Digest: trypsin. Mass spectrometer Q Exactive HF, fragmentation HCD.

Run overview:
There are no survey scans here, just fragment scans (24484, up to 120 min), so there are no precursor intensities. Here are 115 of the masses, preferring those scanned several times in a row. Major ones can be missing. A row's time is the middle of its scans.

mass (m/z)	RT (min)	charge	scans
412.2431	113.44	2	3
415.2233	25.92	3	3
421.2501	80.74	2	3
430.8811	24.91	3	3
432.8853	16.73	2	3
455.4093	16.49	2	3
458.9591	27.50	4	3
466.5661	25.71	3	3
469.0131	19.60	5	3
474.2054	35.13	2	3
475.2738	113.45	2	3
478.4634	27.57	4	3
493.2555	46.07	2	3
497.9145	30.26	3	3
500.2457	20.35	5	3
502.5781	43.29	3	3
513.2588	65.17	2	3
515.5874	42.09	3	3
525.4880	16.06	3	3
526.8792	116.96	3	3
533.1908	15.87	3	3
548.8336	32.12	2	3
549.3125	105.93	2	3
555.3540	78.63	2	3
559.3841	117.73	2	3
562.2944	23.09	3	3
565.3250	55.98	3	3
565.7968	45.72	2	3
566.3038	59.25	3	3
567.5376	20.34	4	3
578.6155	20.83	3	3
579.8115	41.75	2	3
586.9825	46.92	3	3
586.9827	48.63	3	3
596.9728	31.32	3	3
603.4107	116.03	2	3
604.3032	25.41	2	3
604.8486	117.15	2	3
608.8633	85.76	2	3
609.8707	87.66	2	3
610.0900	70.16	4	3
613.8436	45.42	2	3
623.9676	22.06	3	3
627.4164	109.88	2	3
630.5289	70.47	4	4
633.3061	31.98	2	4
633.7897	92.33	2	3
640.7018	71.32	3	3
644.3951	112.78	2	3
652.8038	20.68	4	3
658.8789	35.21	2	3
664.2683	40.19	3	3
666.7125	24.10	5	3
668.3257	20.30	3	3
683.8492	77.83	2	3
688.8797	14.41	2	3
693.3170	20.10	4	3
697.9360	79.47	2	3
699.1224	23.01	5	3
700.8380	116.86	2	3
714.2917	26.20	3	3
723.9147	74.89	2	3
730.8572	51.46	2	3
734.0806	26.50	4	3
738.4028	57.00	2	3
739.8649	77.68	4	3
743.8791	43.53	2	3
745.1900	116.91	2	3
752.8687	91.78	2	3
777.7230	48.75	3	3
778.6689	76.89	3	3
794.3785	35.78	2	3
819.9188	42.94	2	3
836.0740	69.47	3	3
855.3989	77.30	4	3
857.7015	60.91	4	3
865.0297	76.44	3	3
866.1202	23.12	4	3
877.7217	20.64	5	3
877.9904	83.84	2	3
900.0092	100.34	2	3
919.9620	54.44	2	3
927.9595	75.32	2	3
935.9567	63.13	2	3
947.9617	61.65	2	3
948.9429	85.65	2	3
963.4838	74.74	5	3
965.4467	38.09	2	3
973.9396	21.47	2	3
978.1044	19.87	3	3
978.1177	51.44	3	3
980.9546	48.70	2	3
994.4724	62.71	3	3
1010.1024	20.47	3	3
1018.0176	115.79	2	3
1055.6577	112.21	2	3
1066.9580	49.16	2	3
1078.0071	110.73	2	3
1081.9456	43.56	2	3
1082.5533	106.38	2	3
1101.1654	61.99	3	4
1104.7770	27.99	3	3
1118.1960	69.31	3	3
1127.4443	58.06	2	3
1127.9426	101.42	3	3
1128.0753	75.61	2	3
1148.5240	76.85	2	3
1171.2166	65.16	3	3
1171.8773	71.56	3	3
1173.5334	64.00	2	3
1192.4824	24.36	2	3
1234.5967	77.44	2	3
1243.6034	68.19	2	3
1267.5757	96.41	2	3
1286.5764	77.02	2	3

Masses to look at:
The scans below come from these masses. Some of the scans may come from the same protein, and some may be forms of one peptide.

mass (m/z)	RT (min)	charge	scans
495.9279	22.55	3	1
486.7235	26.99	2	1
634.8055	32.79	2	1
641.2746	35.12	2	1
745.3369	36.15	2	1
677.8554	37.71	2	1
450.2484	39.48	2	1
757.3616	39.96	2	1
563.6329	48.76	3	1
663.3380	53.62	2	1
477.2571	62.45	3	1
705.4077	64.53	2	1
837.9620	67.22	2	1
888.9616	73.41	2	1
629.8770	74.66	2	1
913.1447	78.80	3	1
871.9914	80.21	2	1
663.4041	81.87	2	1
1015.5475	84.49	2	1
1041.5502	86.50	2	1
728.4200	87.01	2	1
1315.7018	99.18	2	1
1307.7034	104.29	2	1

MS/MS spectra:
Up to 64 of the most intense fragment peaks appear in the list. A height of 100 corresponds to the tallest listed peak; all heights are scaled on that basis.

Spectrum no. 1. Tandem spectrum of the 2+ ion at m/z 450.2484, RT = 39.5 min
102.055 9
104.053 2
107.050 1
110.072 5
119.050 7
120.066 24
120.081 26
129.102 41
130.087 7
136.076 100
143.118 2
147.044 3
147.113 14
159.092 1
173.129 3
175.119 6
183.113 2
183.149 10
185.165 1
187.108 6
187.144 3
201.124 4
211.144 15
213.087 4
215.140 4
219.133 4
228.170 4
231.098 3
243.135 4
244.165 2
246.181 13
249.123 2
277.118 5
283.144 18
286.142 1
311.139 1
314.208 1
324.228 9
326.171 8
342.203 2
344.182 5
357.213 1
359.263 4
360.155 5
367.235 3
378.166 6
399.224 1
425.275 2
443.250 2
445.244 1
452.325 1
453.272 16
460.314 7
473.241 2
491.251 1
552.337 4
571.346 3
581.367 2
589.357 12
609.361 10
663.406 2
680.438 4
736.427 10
Match: YFETLVK
Match confidence: 0.99
Lower-ranked matches: none close
Identified fragments: 136.076 Y immonium | 129.102 y(1)-H2O | 120.081 F immonium | 283.144 a(2) | 147.113 y(1) | 246.181 y(2) | 589.357 y(5) | 736.427 y(6) | 102.055 E immonium | 326.171 int(ETL-H2O) | 130.087 y(1)-NH3 | 460.314 y(4) | 378.166 int(FET) | 277.118 int(FE) | 344.182 int(ETL) | 360.155 int(FET-H2O) | 215.140 int(TL) | 228.170 y(2)-H2O | 359.263 y(3) | 213.087 int(ET-H2O) | 571.346 y(5)-H2O | 187.144 int(TL-CO) | 231.098 int(ET) | 249.123 int(FE-CO) | 443.250 int(ETLV) | 311.139 b(2) | 314.208 int(TLV) | 491.251 int(FETL)

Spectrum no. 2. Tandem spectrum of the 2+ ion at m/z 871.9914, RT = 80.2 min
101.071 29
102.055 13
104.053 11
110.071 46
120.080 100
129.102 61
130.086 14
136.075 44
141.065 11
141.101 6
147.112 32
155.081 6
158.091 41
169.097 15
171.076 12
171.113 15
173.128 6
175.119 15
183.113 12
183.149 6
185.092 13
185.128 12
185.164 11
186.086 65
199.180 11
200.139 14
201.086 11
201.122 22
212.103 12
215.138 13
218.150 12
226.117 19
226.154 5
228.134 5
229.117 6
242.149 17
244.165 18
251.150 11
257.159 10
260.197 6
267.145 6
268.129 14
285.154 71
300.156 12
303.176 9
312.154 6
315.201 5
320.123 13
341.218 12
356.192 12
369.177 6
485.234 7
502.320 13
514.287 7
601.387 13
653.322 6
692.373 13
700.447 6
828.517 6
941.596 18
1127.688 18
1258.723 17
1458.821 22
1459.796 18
Match: NAVAEMSVLQVVELIK
Match confidence: 0.99
Lower-ranked matches: none close
Identified fragments: 285.154 b(3) | 186.086 b(2) | 129.102 y(1)-H2O | 158.091 a(2) | 147.112 y(1) | 101.071 Q immonium | 1458.821 y(13) | 941.596 y(8) | 1127.688 y(10) | 1258.723 y(11) | 242.149 int(AVA) | 268.129 b(3)-NH3 | 130.086 y(1)-NH3 | 601.387 y(5) | 502.320 y(4) | 102.055 E immonium | 341.218 int(VLQ) | 356.192 b(4) | 300.156 int(VAE) | 104.053 M immonium | 257.159 a(3) | 485.234 b(5) | 267.145 b(3)-H2O | 828.517 y(7) | 700.447 y(6) | 260.197 y(2)

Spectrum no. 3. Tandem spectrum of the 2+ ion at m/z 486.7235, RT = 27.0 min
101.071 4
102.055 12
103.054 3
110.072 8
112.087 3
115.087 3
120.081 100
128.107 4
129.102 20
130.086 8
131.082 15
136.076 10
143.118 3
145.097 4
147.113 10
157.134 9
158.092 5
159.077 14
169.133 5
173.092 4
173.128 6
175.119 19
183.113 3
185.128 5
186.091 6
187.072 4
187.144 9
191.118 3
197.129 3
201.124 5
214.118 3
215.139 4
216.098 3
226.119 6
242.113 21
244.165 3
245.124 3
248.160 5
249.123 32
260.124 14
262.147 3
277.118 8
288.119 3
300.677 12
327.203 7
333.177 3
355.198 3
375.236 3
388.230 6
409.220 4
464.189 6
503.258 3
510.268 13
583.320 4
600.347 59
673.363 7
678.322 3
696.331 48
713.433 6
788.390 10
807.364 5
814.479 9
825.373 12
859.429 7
Match: FEGETFSR
Match confidence: 0.99
Lower-ranked matches: none close
Identified fragments: 120.081 F immonium | 696.331 y(6) | 249.123 a(2) | 175.119 y(1) | 510.268 y(4) | 825.373 y(7) | 102.055 E immonium | 277.118 b(2) | 807.364 y(7)-H2O | 158.092 y(1)-NH3 | 409.220 y(3) | 245.124 y(2)-NH3 | 678.322 y(6)-H2O | 288.119 int(GET) | 112.087 R-NH3 immonium

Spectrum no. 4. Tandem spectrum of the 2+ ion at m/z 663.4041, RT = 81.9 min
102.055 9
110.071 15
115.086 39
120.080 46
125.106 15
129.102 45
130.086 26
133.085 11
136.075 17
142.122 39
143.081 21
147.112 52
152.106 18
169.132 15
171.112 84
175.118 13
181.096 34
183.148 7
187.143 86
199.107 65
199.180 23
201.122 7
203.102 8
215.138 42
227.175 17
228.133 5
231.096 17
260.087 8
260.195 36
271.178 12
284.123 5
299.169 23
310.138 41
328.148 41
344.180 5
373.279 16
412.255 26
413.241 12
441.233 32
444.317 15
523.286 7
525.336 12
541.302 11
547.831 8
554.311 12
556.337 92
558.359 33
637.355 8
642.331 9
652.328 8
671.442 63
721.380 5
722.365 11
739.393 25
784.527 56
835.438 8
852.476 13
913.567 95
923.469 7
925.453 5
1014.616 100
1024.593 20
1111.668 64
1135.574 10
Match: LTPTELLNALLK
Match confidence: 0.99
Lower-ranked matches: none close
Identified fragments: 1014.616 y(9) | 913.567 y(8) | 556.337 y(10)(2+) | 187.143 a(2) | 171.112 int(TP-CO) | 199.107 int(TP) | 1111.668 y(10) | 671.442 y(6) | 784.527 y(7) | 147.112 y(1) | 129.102 y(1)-H2O | 215.138 b(2) | 328.148 int(PTE) | 310.138 int(PTE-H2O) | 260.195 y(2) | 181.096 int(TP-H2O) | 558.359 y(5) | 441.233 int(PTEL) | 130.086 y(1)-NH3 | 412.255 int(LLNA) | 199.180 int(LL-CO) | 299.169 int(LNA) | 231.096 int(TE) | 227.175 int(LL) | 373.279 y(3) | 444.317 y(4) | 413.241 b(4) | 102.055 E immonium | 203.102 int(TE-CO) | 637.355 b(6)-H2O | 344.180 int(TEL) | 228.133 int(LN)

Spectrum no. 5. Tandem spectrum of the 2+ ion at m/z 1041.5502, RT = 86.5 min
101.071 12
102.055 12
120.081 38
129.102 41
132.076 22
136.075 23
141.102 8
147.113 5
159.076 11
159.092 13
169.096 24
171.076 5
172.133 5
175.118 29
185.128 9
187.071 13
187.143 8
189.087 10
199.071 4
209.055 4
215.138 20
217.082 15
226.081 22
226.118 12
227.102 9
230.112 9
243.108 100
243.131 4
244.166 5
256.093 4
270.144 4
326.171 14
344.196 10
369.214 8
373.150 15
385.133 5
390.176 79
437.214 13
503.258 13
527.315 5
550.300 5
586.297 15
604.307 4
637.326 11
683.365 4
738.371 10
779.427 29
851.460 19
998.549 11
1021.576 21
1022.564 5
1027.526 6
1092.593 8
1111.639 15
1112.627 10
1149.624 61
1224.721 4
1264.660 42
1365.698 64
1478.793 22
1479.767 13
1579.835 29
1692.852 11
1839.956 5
Match: NQFLTLTN[Deamidated]GAGILTSIFDR
Match confidence: 0.99
Lower-ranked matches: none close
Identified fragments: 243.108 b(2) | 390.176 b(3) | 1365.698 y(13) | 1149.624 y(11) | 1264.660 y(12) | 120.081 F immonium | 1579.835 y(15) | 175.118 y(1) | 226.081 b(2)-NH3 | 1478.793 y(14) | 1021.576 y(9) | 215.138 int(LT) | 851.460 y(7) | 217.082 int(TN[Deamidated]) | 586.297 b(5)-H2O | 373.150 b(3)-NH3 | 503.258 b(4) | 437.214 y(3) | 101.071 Q immonium | 637.326 y(5) | 189.087 int(TS) | 738.371 y(6) | 1092.593 y(10) | 187.143 int(LT-CO) | 171.076 int(TS-H2O) | 1839.956 y(17) | 550.300 y(4) | 199.071 int(TN[Deamidated]-H2O) | 604.307 b(5) | 683.365 y(13)(2+)

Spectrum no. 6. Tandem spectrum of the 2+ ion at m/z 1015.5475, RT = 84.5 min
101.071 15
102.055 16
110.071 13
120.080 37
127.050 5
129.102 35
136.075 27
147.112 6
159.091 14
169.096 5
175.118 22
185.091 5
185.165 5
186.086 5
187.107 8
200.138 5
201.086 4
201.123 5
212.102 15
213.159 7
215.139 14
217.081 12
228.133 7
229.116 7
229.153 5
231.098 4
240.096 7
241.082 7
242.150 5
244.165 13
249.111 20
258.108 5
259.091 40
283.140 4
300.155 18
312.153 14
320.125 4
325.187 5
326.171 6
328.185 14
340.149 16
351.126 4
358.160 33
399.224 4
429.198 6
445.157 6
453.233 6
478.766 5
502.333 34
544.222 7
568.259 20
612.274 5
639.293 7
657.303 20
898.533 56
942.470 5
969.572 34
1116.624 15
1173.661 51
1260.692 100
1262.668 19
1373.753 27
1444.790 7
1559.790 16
Match: EEVLDAISGFAPALDLTLR
Match confidence: 0.99
Lower-ranked matches: none close
Identified fragments: 1260.692 y(12) | 898.533 y(8) | 1173.661 y(11) | 259.091 b(2) | 120.080 F immonium | 502.333 y(4) | 969.572 y(9) | 358.160 b(3) | 175.118 y(1) | 568.259 b(5)-H2O | 657.303 b(6) | 300.155 int(LDA) | 340.149 b(3)-H2O | 102.055 a(1) | 1116.624 y(10) | 328.185 int(VLD) | 215.139 int(LT) | 639.293 b(6)-H2O | 241.082 b(2)-H2O | 229.116 int(EV) | 213.159 int(VL) | 453.233 b(4)-H2O | 169.096 int(AP) | 201.123 int(IS) | 185.165 int(VL-CO) | 231.098 a(2) | 399.224 int(VLDA)

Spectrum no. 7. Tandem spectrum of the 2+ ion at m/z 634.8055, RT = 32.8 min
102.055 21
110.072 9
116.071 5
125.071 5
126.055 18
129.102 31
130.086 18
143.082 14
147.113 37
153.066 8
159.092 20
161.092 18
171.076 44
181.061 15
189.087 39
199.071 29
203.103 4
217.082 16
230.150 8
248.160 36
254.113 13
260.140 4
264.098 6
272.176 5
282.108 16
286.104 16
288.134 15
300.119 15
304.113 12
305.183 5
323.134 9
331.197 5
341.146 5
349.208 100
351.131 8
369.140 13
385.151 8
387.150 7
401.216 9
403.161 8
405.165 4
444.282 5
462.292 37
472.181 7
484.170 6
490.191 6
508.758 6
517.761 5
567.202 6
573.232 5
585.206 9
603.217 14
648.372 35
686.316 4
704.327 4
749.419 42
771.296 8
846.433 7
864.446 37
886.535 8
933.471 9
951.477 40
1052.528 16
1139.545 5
Match: ESTSDTWITTK
Match confidence: 0.99
Lower-ranked matches: none close
Identified fragments: 349.208 y(3) | 749.419 y(6) | 951.477 y(8) | 189.087 a(2) | 462.292 y(4) | 864.446 y(7) | 147.113 y(1) | 248.160 y(2) | 648.372 y(5) | 129.102 y(1)-H2O | 199.071 b(2)-H2O | 102.055 a(1) | 159.092 W immonium | 130.086 y(1)-NH3 | 217.082 b(2) | 286.104 int(TSD-H2O) | 1052.528 y(9) | 288.134 int(TW) | 300.119 b(3)-H2O | 304.113 int(TSD) | 933.471 y(8)-H2O | 401.216 int(TWI) | 385.151 int(DTW-H2O) | 230.150 y(2)-H2O | 403.161 int(DTW) | 846.433 y(7)-H2O | 387.150 b(4)-H2O | 490.191 int(SDTW) | 331.197 y(3)-H2O | 444.282 y(4)-H2O | 517.761 y(9)-H2O(2+) | 405.165 b(4) | 260.140 int(TW-CO) | 203.103 int(TT)

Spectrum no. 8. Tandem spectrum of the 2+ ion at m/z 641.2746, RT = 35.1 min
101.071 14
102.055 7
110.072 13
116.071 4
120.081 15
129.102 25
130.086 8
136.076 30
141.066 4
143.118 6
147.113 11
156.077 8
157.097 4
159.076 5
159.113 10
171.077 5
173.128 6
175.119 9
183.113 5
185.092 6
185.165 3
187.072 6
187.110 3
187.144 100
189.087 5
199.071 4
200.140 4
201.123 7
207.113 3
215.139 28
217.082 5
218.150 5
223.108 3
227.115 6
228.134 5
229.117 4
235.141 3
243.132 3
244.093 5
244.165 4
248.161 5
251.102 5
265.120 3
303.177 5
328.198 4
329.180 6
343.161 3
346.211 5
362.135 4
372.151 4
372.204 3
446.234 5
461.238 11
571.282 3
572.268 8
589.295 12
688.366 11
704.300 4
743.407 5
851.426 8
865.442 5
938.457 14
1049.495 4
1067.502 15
Match: GYSDPGQDDQAK at M+1
Match confidence: 0.75
Lower-ranked matches: none close
Identified fragments: 136.076 Y immonium | 129.102 y(1)-H2O | 101.071 Q immonium | 461.238 y(4) | 147.113 y(1) | 130.086 y(1)-NH3 | 201.123 y(2)-NH3 | 329.180 y(3)-NH3 | 346.211 y(3) | 218.150 y(2) | 200.140 y(2)-H2O | 328.198 y(3)-H2O

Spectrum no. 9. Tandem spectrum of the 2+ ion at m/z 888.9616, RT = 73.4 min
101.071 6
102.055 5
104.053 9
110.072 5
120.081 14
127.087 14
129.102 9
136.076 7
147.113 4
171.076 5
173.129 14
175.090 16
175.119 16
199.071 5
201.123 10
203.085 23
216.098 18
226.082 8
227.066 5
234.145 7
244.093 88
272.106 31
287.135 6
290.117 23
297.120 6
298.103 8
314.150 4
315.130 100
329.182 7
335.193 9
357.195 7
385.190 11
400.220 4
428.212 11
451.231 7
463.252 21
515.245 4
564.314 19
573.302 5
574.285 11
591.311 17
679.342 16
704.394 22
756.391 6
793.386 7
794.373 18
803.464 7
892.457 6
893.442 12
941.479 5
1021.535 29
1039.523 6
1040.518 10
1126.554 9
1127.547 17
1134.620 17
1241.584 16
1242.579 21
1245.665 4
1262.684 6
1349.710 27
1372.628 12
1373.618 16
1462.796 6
Match: NEAISQLMSVIQGATSK
Match confidence: 0.99
Lower-ranked matches: none close
Identified fragments: 315.130 b(3) | 244.093 b(2) | 1021.535 y(10) | 1349.710 y(13) | 704.394 y(7) | 463.252 y(5) | 216.098 a(2) | 591.311 y(6) | 1134.620 y(11) | 173.129 int(IS-CO) | 428.212 b(4) | 574.285 y(6)-NH3 | 201.123 int(IS) | 335.193 y(3) | 104.053 M immonium | 129.102 y(1)-H2O | 226.082 b(2)-H2O | 298.103 b(3)-NH3 | 803.464 y(8) | 329.182 int(ISQ) | 234.145 y(2) | 287.135 a(3) | 297.120 b(3)-H2O | 756.391 b(7) | 1462.796 y(14) | 1262.684 y(12) | 101.071 Q immonium | 227.066 b(2)-NH3 | 573.302 y(6)-H2O | 102.055 E immonium | 400.220 a(4) | 515.245 b(5) | 147.113 y(1)

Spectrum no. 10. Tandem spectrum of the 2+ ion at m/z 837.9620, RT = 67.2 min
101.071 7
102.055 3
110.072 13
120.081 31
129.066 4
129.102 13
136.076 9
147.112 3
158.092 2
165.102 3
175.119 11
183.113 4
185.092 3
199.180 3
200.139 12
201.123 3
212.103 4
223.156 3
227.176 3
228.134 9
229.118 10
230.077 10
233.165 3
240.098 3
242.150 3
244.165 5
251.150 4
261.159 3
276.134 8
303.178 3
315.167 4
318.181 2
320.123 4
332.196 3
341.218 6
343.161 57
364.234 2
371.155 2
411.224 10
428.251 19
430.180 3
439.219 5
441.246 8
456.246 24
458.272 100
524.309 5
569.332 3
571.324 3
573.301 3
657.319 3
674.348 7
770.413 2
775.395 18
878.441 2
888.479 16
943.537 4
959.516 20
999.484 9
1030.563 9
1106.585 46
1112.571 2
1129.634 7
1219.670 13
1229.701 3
Match: IDNLIFAITTDPSVR
Match confidence: 0.99
Lower-ranked matches: none close
Identified fragments: 458.272 y(4) | 343.161 b(3) | 1106.585 y(10) | 120.081 F immonium | 456.246 b(4) | 959.516 y(9) | 428.251 a(4) | 775.395 y(7) | 888.479 y(8) | 1219.670 y(11) | 200.139 int(NL-CO) | 175.119 y(1) | 229.118 b(2) | 230.077 int(DN) | 228.134 int(NL) | 441.246 y(4)-NH3 | 674.348 y(6) | 341.218 int(NLI) | 439.219 b(4)-NH3 | 315.167 a(3) | 657.319 y(6)-NH3 | 201.123 a(2) | 227.176 int(LI) | 573.301 y(5) | 185.092 int(PS) | 569.332 b(5) | 261.159 int(IF) | 332.196 int(IFA) | 233.165 int(IF-CO) | 199.180 int(LI-CO) | 158.092 y(1)-NH3 | 770.413 b(7)-NH3

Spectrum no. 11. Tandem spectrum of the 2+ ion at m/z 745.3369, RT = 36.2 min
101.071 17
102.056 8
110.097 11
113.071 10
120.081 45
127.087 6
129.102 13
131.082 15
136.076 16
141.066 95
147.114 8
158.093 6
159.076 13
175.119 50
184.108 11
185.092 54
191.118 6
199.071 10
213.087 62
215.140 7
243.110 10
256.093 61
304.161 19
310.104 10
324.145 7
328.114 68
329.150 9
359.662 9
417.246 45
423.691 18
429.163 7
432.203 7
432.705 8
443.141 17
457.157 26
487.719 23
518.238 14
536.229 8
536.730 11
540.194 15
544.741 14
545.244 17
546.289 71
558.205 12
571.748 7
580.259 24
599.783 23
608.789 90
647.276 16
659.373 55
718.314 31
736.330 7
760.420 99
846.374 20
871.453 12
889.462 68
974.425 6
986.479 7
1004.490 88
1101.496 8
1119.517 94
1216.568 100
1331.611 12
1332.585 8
Match: GTDPDDETIELER
Match confidence: 0.99
Lower-ranked matches: none close
Identified fragments: 1216.568 y(10) | 760.420 y(6) | 141.066 b(2)-H2O | 1119.517 y(9) | 608.789 y(10)(2+) | 1004.490 y(8) | 546.289 y(4) | 889.462 y(7) | 328.114 int(DPD) | 213.087 int(DP) | 256.093 b(3)-H2O | 659.373 y(5) | 185.092 int(DP-CO) | 175.119 y(1) | 417.246 y(3) | 457.157 int(PDDE) | 599.783 y(10)-H2O(2+) | 304.161 y(2) | 443.141 int(DPDD) | 131.082 a(2) | 159.076 b(2) | 558.205 int(PDDET) | 871.453 y(7)-H2O | 102.056 E immonium | 215.140 int(TI) | 736.330 prec-H2O(2+) | 986.479 y(8)-H2O | 429.163 int(TDPD) | 158.093 y(1)-NH3

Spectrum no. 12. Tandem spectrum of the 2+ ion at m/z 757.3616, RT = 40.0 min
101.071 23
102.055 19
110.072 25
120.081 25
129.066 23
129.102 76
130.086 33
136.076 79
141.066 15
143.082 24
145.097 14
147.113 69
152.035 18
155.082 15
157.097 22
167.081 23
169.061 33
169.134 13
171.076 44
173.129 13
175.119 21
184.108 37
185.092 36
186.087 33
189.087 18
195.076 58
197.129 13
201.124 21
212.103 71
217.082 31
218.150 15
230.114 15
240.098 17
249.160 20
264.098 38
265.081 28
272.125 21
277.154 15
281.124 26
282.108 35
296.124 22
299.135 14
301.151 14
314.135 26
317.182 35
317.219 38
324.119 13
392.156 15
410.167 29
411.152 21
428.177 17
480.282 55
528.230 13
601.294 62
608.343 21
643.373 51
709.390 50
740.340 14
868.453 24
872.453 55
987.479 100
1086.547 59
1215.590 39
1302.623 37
Match: NPSEVDYTQYGIK
Match confidence: 0.99
Lower-ranked matches: none close
Identified fragments: 987.479 y(8) | 136.076 Y immonium | 129.102 y(1)-H2O | 212.103 b(2) | 147.113 y(1) | 1086.547 y(9) | 195.076 b(2)-NH3 | 872.453 y(7) | 480.282 y(4) | 709.390 y(6) | 1215.590 y(10) | 317.219 y(3) | 184.108 a(2) | 1302.623 y(11) | 185.092 int(PS) | 282.108 b(3)-NH3 | 130.086 y(1)-NH3 | 217.082 int(SE) | 410.167 b(4)-H2O | 281.124 b(3)-H2O | 314.135 int(PSE) | 167.081 int(PS-H2O) | 101.071 Q immonium | 296.124 int(PSE-H2O) | 157.097 int(PS-CO) | 608.343 y(5) | 411.152 b(4)-NH3 | 102.055 E immonium | 189.087 int(SE-CO) | 428.177 b(4) | 230.114 int(TQ) | 299.135 b(3) | 528.230 int(PSEVD)

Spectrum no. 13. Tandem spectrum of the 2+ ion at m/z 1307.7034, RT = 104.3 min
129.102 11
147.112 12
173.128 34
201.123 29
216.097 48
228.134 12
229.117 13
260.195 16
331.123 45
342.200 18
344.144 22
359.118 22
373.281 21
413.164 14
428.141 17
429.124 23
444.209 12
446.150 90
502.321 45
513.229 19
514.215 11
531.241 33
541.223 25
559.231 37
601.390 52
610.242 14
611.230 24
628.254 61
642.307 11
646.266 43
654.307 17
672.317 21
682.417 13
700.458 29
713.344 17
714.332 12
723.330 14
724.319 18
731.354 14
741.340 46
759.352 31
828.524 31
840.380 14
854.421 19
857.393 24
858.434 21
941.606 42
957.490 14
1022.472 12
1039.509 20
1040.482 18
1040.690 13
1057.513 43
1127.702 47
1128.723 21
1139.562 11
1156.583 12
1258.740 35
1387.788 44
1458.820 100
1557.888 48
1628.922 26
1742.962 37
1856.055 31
Against scan 2, the neutral mass is about 871.42 Da heavier. Shared peaks include that scan's y(4), y(5), y(6), y(7), y(8), y(10), y(11) and y(13). Shifted by that mass: scan 2's b(2) to 1057.513 (b(10) here), b(3) to 1156.583 (b(11) here).
Match: SISQDDILNAVAEMSVLQVVELIK
Match confidence: 0.99
Lower-ranked matches: none close
Identified fragments: 1458.820 y(13) | 446.150 int(SQDD) | 628.254 b(6)-H2O | 601.390 y(5) | 1557.888 y(14) | 216.097 int(SQ) | 1127.702 y(10) | 741.340 b(7)-H2O | 331.123 int(SQD) | 502.321 y(4) | 1387.788 y(12) | 646.266 b(6) | 1057.513 b(10) | 941.606 y(8) | 1742.962 y(16) | 1258.740 y(11) | 173.128 a(2) | 531.241 b(5) | 1856.055 y(17) | 828.524 y(7) | 759.352 b(7) | 700.458 y(6) | 201.123 b(2) | 1628.922 y(15) | 359.118 int(QDD) | 344.144 int(DDI) | 373.281 y(3) | 1039.509 b(10)-H2O | 854.421 b(8)-H2O | 513.229 b(5)-H2O | 1040.482 b(10)-NH3 | 342.200 int(DIL) | 260.195 y(2) | 731.354 a(7) | 229.117 int(DI) | 147.112 y(1) | 1156.583 b(11) | 228.134 int(LN) | 444.209 int(ISQD) | 1139.562 b(11)-NH3 | 129.102 y(1)-H2O | 514.215 b(5)-NH3

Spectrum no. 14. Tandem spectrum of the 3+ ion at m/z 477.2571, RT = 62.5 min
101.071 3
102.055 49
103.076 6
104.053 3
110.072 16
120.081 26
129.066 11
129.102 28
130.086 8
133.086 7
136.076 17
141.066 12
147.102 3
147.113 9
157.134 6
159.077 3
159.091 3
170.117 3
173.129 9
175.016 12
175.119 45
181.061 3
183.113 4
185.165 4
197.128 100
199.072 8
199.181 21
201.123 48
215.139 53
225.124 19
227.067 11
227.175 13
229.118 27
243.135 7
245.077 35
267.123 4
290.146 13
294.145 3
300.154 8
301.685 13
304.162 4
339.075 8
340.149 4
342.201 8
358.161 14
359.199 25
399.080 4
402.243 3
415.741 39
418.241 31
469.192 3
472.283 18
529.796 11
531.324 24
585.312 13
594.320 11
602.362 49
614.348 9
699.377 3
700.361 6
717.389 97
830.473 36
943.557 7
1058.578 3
Match: ELEDLLDALKDR
Match confidence: 0.99
Lower-ranked matches: none close
Identified fragments: 717.389 y(6) | 215.139 a(2) | 602.362 y(5) | 102.055 a(1) | 201.123 int(DL-CO) | 175.119 y(1) | 415.741 y(7)(2+) | 830.473 y(7) | 245.077 int(ED) | 418.241 y(3) | 229.118 int(DL) | 359.199 y(6)(2+) | 531.324 y(4) | 199.181 int(LL-CO) | 225.124 b(2)-H2O | 472.283 y(8)(2+) | 358.161 int(LED) | 301.685 y(5)(2+) | 585.312 y(10)-H2O(2+) | 227.175 int(LL) | 290.146 y(2) | 227.067 int(ED-H2O) | 529.796 y(9)(2+) | 594.320 y(10)(2+) | 300.154 int(LDA) | 342.201 int(DLL) | 943.557 y(8) | 243.135 b(2) | 700.361 y(6)-NH3 | 340.149 int(LED-H2O) | 699.377 y(6)-H2O | 1058.578 y(9) | 469.192 b(4)-H2O

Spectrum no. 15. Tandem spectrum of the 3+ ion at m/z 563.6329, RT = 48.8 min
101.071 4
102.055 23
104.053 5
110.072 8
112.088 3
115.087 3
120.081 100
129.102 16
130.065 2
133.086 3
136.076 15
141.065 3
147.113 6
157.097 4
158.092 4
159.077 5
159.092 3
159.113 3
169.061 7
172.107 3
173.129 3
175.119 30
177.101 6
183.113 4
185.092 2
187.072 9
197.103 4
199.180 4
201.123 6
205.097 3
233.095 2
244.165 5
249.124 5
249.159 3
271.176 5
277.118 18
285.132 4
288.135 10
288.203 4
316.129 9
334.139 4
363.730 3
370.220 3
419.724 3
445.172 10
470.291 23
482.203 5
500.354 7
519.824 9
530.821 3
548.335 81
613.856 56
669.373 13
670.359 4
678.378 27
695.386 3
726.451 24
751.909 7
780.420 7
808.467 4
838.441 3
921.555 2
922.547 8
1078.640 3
Match: EGFEMGVGRPEVIIR
Match confidence: 0.99
Lower-ranked matches: none close
Identified fragments: 120.081 F immonium | 548.335 y(10)(2+) | 613.856 y(11)(2+) | 175.119 y(1) | 678.378 y(12)(2+) | 726.451 y(6) | 470.291 y(8)(2+) | 102.055 a(1) | 277.118 int(FE) | 129.102 int(GV-CO) | 669.373 y(12)-H2O(2+) | 445.172 b(4)-H2O | 316.129 b(3)-H2O | 187.072 b(2) | 519.824 y(9)(2+) | 922.547 y(8)-NH3 | 169.061 b(2)-H2O | 751.909 y(13)(2+) | 780.420 y(14)(2+) | 500.354 y(4) | 177.101 int(GF-CO) | 159.077 a(2) | 249.124 int(FE-CO) | 104.053 M immonium | 271.176 y(2)-NH3 | 334.139 b(3) | 157.097 int(GV) | 288.203 y(2) | 158.092 y(1)-NH3 | 370.220 int(GVGR) | 112.088 R-NH3 immonium | 205.097 int(GF) | 1078.640 y(10)-NH3 | 363.730 y(6)(2+) | 921.555 y(8)-H2O

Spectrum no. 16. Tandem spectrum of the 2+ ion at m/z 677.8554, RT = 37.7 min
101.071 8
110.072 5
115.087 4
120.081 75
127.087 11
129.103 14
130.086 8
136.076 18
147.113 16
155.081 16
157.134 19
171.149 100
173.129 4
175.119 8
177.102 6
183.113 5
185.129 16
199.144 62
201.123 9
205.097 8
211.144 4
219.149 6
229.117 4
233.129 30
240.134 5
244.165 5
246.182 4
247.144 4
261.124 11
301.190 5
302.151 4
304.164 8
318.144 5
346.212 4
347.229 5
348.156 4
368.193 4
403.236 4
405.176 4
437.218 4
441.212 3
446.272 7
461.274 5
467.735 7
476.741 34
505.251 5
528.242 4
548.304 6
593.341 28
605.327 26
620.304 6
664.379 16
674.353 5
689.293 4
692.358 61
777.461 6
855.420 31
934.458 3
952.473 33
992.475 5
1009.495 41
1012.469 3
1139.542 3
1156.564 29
Match: VVFGPYSGSNTVK
Match confidence: 0.99
Lower-ranked matches: none close
Identified fragments: 171.149 a(2) | 120.081 F immonium | 199.144 b(2) | 692.358 y(7) | 1009.495 y(10) | 476.741 y(9)(2+) | 952.473 y(9) | 855.420 y(8) | 233.129 int(PY-CO) | 1156.564 y(11) | 605.327 y(6) | 136.076 Y immonium | 155.081 int(GP) | 147.113 y(1) | 129.103 y(1)-H2O | 261.124 int(PY) | 127.087 int(GP-CO) | 201.123 int(TV) | 130.086 y(1)-NH3 | 205.097 int(FG) | 304.164 int(VFG) | 467.735 y(9)-H2O(2+) | 177.102 int(FG-CO) | 219.149 int(VF-CO) | 548.304 y(5) | 318.144 int(GPY) | 183.113 int(TV-H2O) | 992.475 y(10)-NH3 | 461.274 y(4) | 505.251 y(10)(2+) | 674.353 y(7)-H2O | 347.229 y(3) | 348.156 int(PYS) | 173.129 int(TV-CO) | 247.144 int(VF) | 302.151 int(FGP) | 246.182 y(2) | 403.236 b(4) | 346.212 b(3) | 405.176 int(GPYS) | 1139.542 y(11)-NH3 | 934.458 y(9)-H2O

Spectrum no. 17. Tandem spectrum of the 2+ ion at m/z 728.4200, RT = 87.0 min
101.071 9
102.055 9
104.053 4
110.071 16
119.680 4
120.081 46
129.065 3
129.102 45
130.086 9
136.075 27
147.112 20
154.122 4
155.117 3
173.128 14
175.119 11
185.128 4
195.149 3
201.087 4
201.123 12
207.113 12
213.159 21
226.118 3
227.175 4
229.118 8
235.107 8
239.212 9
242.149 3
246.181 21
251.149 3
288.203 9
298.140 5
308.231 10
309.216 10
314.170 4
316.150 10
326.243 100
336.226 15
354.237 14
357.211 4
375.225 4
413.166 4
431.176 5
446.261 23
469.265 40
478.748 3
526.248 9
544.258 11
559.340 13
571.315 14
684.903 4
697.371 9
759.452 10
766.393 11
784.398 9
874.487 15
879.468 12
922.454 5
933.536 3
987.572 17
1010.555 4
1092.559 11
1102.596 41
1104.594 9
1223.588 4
Match: EVAHLFSIIADLK
Match confidence: 0.50
Lower-ranked matches: none close
Identified fragments: 120.081 F immonium | 129.102 y(1)-H2O | 446.261 y(4) | 147.112 y(1) | 110.071 H immonium | 559.340 y(5) | 201.123 a(2) | 879.468 b(8)-H2O | 766.393 b(7)-H2O | 759.452 y(7) | 102.055 a(1) | 130.086 y(1)-NH3 | 697.371 b(6) | 784.398 b(7) | 229.118 b(2) | 357.211 y(3)-H2O | 1010.555 b(9) | 375.225 y(3)

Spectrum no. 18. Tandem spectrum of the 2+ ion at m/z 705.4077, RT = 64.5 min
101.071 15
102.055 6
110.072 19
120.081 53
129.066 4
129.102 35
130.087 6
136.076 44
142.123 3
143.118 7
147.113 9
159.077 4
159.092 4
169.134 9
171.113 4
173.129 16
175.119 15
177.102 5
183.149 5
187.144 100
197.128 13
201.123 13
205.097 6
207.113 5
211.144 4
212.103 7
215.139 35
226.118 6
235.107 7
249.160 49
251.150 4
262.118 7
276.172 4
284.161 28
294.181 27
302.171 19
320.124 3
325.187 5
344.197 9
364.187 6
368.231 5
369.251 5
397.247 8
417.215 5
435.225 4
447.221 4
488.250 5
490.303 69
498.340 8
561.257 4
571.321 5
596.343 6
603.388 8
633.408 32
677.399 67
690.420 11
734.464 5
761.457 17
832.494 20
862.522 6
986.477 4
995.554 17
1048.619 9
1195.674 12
Match: TISLYAASIPVFK
Match confidence: 0.99
Lower-ranked matches: none close
Identified fragments: 187.144 a(2) | 490.303 y(4) | 120.081 F immonium | 136.076 Y immonium | 129.102 y(1)-H2O | 215.139 b(2) | 284.161 b(3)-H2O | 294.181 y(2) | 832.494 y(8) | 302.171 b(3) | 761.457 y(7) | 995.554 y(9) | 173.129 int(IS-CO) | 197.128 b(2)-H2O | 201.123 int(IS) | 1195.674 y(11) | 690.420 y(6) | 344.197 int(PVF) | 147.113 y(1) | 397.247 b(4)-H2O | 603.388 y(5) | 235.107 int(YA) | 364.187 int(SLY) | 130.087 y(1)-NH3 | 183.149 int(IP-CO) | 207.113 int(YA-CO) | 211.144 int(IP) | 159.077 int(AS) | 435.225 int(SLYA) | 276.172 y(2)-H2O

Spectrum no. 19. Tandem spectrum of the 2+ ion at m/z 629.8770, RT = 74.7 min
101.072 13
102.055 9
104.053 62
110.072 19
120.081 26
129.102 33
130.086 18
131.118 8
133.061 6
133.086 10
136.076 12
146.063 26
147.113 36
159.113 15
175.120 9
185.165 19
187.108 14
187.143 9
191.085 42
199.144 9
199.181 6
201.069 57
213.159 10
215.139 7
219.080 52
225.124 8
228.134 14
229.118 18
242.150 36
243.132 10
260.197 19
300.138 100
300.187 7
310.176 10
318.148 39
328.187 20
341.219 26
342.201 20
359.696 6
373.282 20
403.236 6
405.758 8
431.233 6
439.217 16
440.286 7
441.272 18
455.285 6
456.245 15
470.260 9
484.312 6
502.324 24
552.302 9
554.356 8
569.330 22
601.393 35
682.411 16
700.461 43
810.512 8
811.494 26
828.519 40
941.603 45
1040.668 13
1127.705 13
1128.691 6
Against scan 2, this peptide measures about 484.23 Da lighter. Recurring here: scan 2's y(1), y(2), y(4), y(5), y(6), y(7), y(8) and y(10).
Match: MSVLQVVELIK
Match confidence: 0.99
Lower-ranked matches: none close
Identified fragments: 300.138 b(3)-H2O | 104.053 M immonium | 201.069 b(2)-H2O | 219.080 b(2) | 941.603 y(8) | 700.461 y(6) | 191.085 a(2) | 828.519 y(7) | 318.148 b(3) | 147.113 y(1) | 242.150 int(LQ) | 601.393 y(5) | 129.102 y(1)-H2O | 811.494 y(7)-NH3 | 341.219 int(VLQ) | 502.324 y(4) | 373.282 y(3) | 342.201 int(VEL) | 328.187 int(VVE) | 260.197 y(2) | 185.165 int(VL-CO) | 130.086 y(1)-NH3 | 441.272 int(VVEL) | 229.118 int(VE) | 456.245 int(QVVE) | 159.113 int(SV-CO) | 228.134 int(QV) | 187.108 int(SV) | 1127.705 y(10) | 101.072 Q immonium | 1040.668 y(9) | 243.132 int(EL) | 213.159 int(VL) | 310.176 int(VVE-H2O) | 199.144 int(VV) | 102.055 E immonium | 810.512 y(7)-H2O | 405.758 y(7)-H2O(2+) | 225.124 int(EL-H2O) | 215.139 int(EL-CO) | 440.286 int(VLQV) | 455.285 int(VELI) | 431.233 b(4) | 484.312 y(4)-H2O | 403.236 a(4)

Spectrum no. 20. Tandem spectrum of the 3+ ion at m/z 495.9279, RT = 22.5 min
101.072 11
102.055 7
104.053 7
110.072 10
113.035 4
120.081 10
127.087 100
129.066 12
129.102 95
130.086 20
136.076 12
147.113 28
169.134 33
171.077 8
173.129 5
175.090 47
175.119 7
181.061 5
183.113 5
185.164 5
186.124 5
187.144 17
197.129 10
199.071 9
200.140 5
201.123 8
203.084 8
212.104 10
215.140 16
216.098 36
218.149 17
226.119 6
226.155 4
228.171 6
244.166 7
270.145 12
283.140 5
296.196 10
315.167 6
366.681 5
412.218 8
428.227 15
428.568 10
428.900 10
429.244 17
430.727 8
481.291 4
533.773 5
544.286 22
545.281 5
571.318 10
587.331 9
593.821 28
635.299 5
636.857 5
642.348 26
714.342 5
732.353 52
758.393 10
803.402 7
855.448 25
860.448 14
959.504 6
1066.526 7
Match: AMPVQRPYNPNAK
Match confidence: 0.99
Lower-ranked matches: none close
Identified fragments: 129.102 y(1)-H2O | 175.090 a(2) | 593.821 y(10)(2+) | 147.113 y(1) | 642.348 y(11)(2+) | 544.286 y(9)(2+) | 130.086 y(1)-NH3 | 429.244 y(4) | 218.149 y(2) | 136.076 Y immonium | 101.072 Q immonium | 428.900 y(11)(3+)+i | 428.568 y(11)(3+) | 201.123 y(2)-NH3 | 203.084 b(2) | 412.218 y(4)-NH3 | 803.402 y(7) | 104.053 M immonium | 315.167 y(3)-NH3 | 959.504 y(8) | 545.281 int(QRPY) | 283.140 int(PNA) | 200.140 y(2)-H2O | 481.291 int(PVQR)

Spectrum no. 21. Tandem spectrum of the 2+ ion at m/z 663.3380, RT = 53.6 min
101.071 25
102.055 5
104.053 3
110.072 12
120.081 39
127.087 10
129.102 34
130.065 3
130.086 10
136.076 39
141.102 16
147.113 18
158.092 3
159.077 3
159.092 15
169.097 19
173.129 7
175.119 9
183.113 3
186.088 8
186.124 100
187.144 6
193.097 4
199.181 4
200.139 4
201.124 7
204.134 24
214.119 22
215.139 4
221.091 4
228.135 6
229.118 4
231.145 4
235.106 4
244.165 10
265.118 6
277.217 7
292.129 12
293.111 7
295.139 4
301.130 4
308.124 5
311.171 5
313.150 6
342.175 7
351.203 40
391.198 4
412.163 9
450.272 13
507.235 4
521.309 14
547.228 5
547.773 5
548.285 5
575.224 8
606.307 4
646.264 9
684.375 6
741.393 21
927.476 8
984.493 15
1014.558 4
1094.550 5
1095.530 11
Match: NVQGWGYAVFGK
Match confidence: 0.99
Lower-ranked matches: none close
Identified fragments: 186.124 a(2) | 351.203 y(3) | 120.081 F immonium | 136.076 Y immonium | 129.102 y(1)-H2O | 101.071 Q immonium | 204.134 y(2) | 214.119 b(2) | 741.393 y(7) | 147.113 y(1) | 159.092 W immonium | 984.493 y(9) | 521.309 y(5) | 450.272 y(4) | 292.129 int(GYA) | 1095.530 y(10)-NH3 | 130.086 y(1)-NH3 | 927.476 y(8) | 186.088 int(QG) | 342.175 b(3) | 228.135 int(VQ) | 684.375 y(6) | 391.198 int(GYAV) | 221.091 int(GY) | 235.106 int(YA) | 301.130 int(GWG) | 193.097 int(GY-CO) | 200.139 int(VQ-CO) | 158.092 int(QG-CO)

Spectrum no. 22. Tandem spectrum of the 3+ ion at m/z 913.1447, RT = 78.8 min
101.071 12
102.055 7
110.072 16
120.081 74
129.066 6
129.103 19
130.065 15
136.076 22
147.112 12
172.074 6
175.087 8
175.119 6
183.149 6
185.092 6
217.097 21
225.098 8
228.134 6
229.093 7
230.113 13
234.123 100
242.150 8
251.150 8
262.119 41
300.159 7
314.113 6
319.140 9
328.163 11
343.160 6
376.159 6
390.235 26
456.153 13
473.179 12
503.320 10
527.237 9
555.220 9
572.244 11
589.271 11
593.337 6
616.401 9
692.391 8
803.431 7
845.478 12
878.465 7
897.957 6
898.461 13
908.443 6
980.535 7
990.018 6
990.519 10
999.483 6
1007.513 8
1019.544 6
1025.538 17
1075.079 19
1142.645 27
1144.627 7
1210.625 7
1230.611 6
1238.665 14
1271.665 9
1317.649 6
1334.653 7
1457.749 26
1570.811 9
Match: NFGGNVVAAISHLGEEPSINDLIGSVK
Match confidence: 0.99
Lower-ranked matches: none close
Identified fragments: 234.123 a(2) | 120.081 F immonium | 262.119 b(2) | 1142.645 y(11) | 1457.749 y(14) | 390.235 y(4) | 129.103 y(1)-H2O | 1075.079 y(21)(2+) | 1025.538 y(20)(2+) | 110.072 H immonium | 1238.665 y(25)(2+) | 473.179 b(5)-NH3 | 845.478 y(8) | 147.112 y(1) | 572.244 b(6)-NH3 | 328.163 int(GGNV) | 589.271 b(6) | 503.320 y(5) | 990.519 y(19)(2+)+i | 616.401 y(6) | 319.140 b(3) | 1570.811 y(15) | 1271.665 y(12) | 251.150 int(HL) | 225.098 int(SH) | 242.150 int(VAA) | 102.055 E immonium | 229.093 int(GGN) | 990.018 y(19)(2+) | 376.159 b(4) | 897.957 y(17)(2+) | 185.092 int(PS) | 343.160 int(IND) | 228.134 int(IN)

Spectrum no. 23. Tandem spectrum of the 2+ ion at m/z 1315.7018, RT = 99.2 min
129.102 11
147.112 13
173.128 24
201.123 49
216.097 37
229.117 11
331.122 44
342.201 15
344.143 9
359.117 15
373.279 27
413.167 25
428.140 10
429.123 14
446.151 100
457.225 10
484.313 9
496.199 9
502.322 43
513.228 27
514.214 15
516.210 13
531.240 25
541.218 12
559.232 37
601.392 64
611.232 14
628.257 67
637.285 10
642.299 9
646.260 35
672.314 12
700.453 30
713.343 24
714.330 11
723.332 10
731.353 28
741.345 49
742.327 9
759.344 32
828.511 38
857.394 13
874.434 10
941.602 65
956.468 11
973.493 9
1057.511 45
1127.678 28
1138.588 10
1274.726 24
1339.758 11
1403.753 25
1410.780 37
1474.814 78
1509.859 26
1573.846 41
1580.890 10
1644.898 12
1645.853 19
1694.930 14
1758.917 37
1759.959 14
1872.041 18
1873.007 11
Against scan 13, the neutral mass is about 16.00 Da heavier. Shared peaks include that scan's y(1), y(3), y(4), y(5), y(6), y(7), y(8) and y(10). Moved by the same mass: scan 13's y(11) to 1274.726, y(13) to 1474.814, y(15) to 1644.898, y(17) to 1872.041.
Match: SISQDDILNAVAEM[Oxidation]SVLQVVELIK
Match confidence: 0.99
Lower-ranked matches: none close
Identified fragments: 446.151 int(SQDD) | 1474.814 y(13) | 628.257 b(6)-H2O | 941.602 y(8) | 601.392 y(5) | 201.123 b(2) | 741.345 b(7)-H2O | 1057.511 b(10) | 331.122 int(SQD) | 502.322 y(4) | 828.511 y(7) | 216.097 int(SQ) | 646.260 b(6) | 759.344 b(7) | 700.453 y(6) | 731.353 a(7) | 1127.678 y(10) | 373.279 y(3) | 513.228 b(5)-H2O | 531.240 b(5) | 1403.753 y(12) | 173.128 a(2) | 1274.726 y(11) | 1872.041 y(17) | 514.214 b(5)-NH3 | 359.117 int(QDD) | 342.201 int(DIL) | 147.112 y(1) | 1644.898 y(15) | 129.102 y(1)-H2O | 229.117 int(DI) | 457.225 int(DDIL) | 1138.588 b(11)-H2O | 344.143 int(DDI) | 484.313 y(4)-H2O | 742.327 b(7)-NH3

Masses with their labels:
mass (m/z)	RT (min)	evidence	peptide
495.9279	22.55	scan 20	AMPVQRPYNPNAK
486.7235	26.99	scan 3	FEGETFSR
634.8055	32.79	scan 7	ESTSDTWITTK
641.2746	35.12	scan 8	GYSDPGQDDQAK at M+1 (uncertain)
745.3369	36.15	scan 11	GTDPDDETIELER
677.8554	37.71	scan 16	VVFGPYSGSNTVK
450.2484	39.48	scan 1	YFETLVK
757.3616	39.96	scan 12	NPSEVDYTQYGIK
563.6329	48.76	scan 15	EGFEMGVGRPEVIIR
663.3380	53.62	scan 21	NVQGWGYAVFGK
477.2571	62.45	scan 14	ELEDLLDALKDR
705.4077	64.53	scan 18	TISLYAASIPVFK
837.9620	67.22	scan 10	IDNLIFAITTDPSVR
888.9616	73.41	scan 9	NEAISQLMSVIQGATSK
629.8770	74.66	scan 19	MSVLQVVELIK
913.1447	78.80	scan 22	NFGGNVVAAISHLGEEPSINDLIGSVK
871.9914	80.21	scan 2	NAVAEMSVLQVVELIK
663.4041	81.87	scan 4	LTPTELLNALLK
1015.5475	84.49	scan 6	EEVLDAISGFAPALDLTLR
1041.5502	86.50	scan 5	NQFLTLTN[Deamidated]GAGILTSIFDR
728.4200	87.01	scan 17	EVAHLFSIIADLK (uncertain)
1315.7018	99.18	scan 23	SISQDDILNAVAEM[Oxidation]SVLQVVELIK
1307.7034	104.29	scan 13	SISQDDILNAVAEMSVLQVVELIK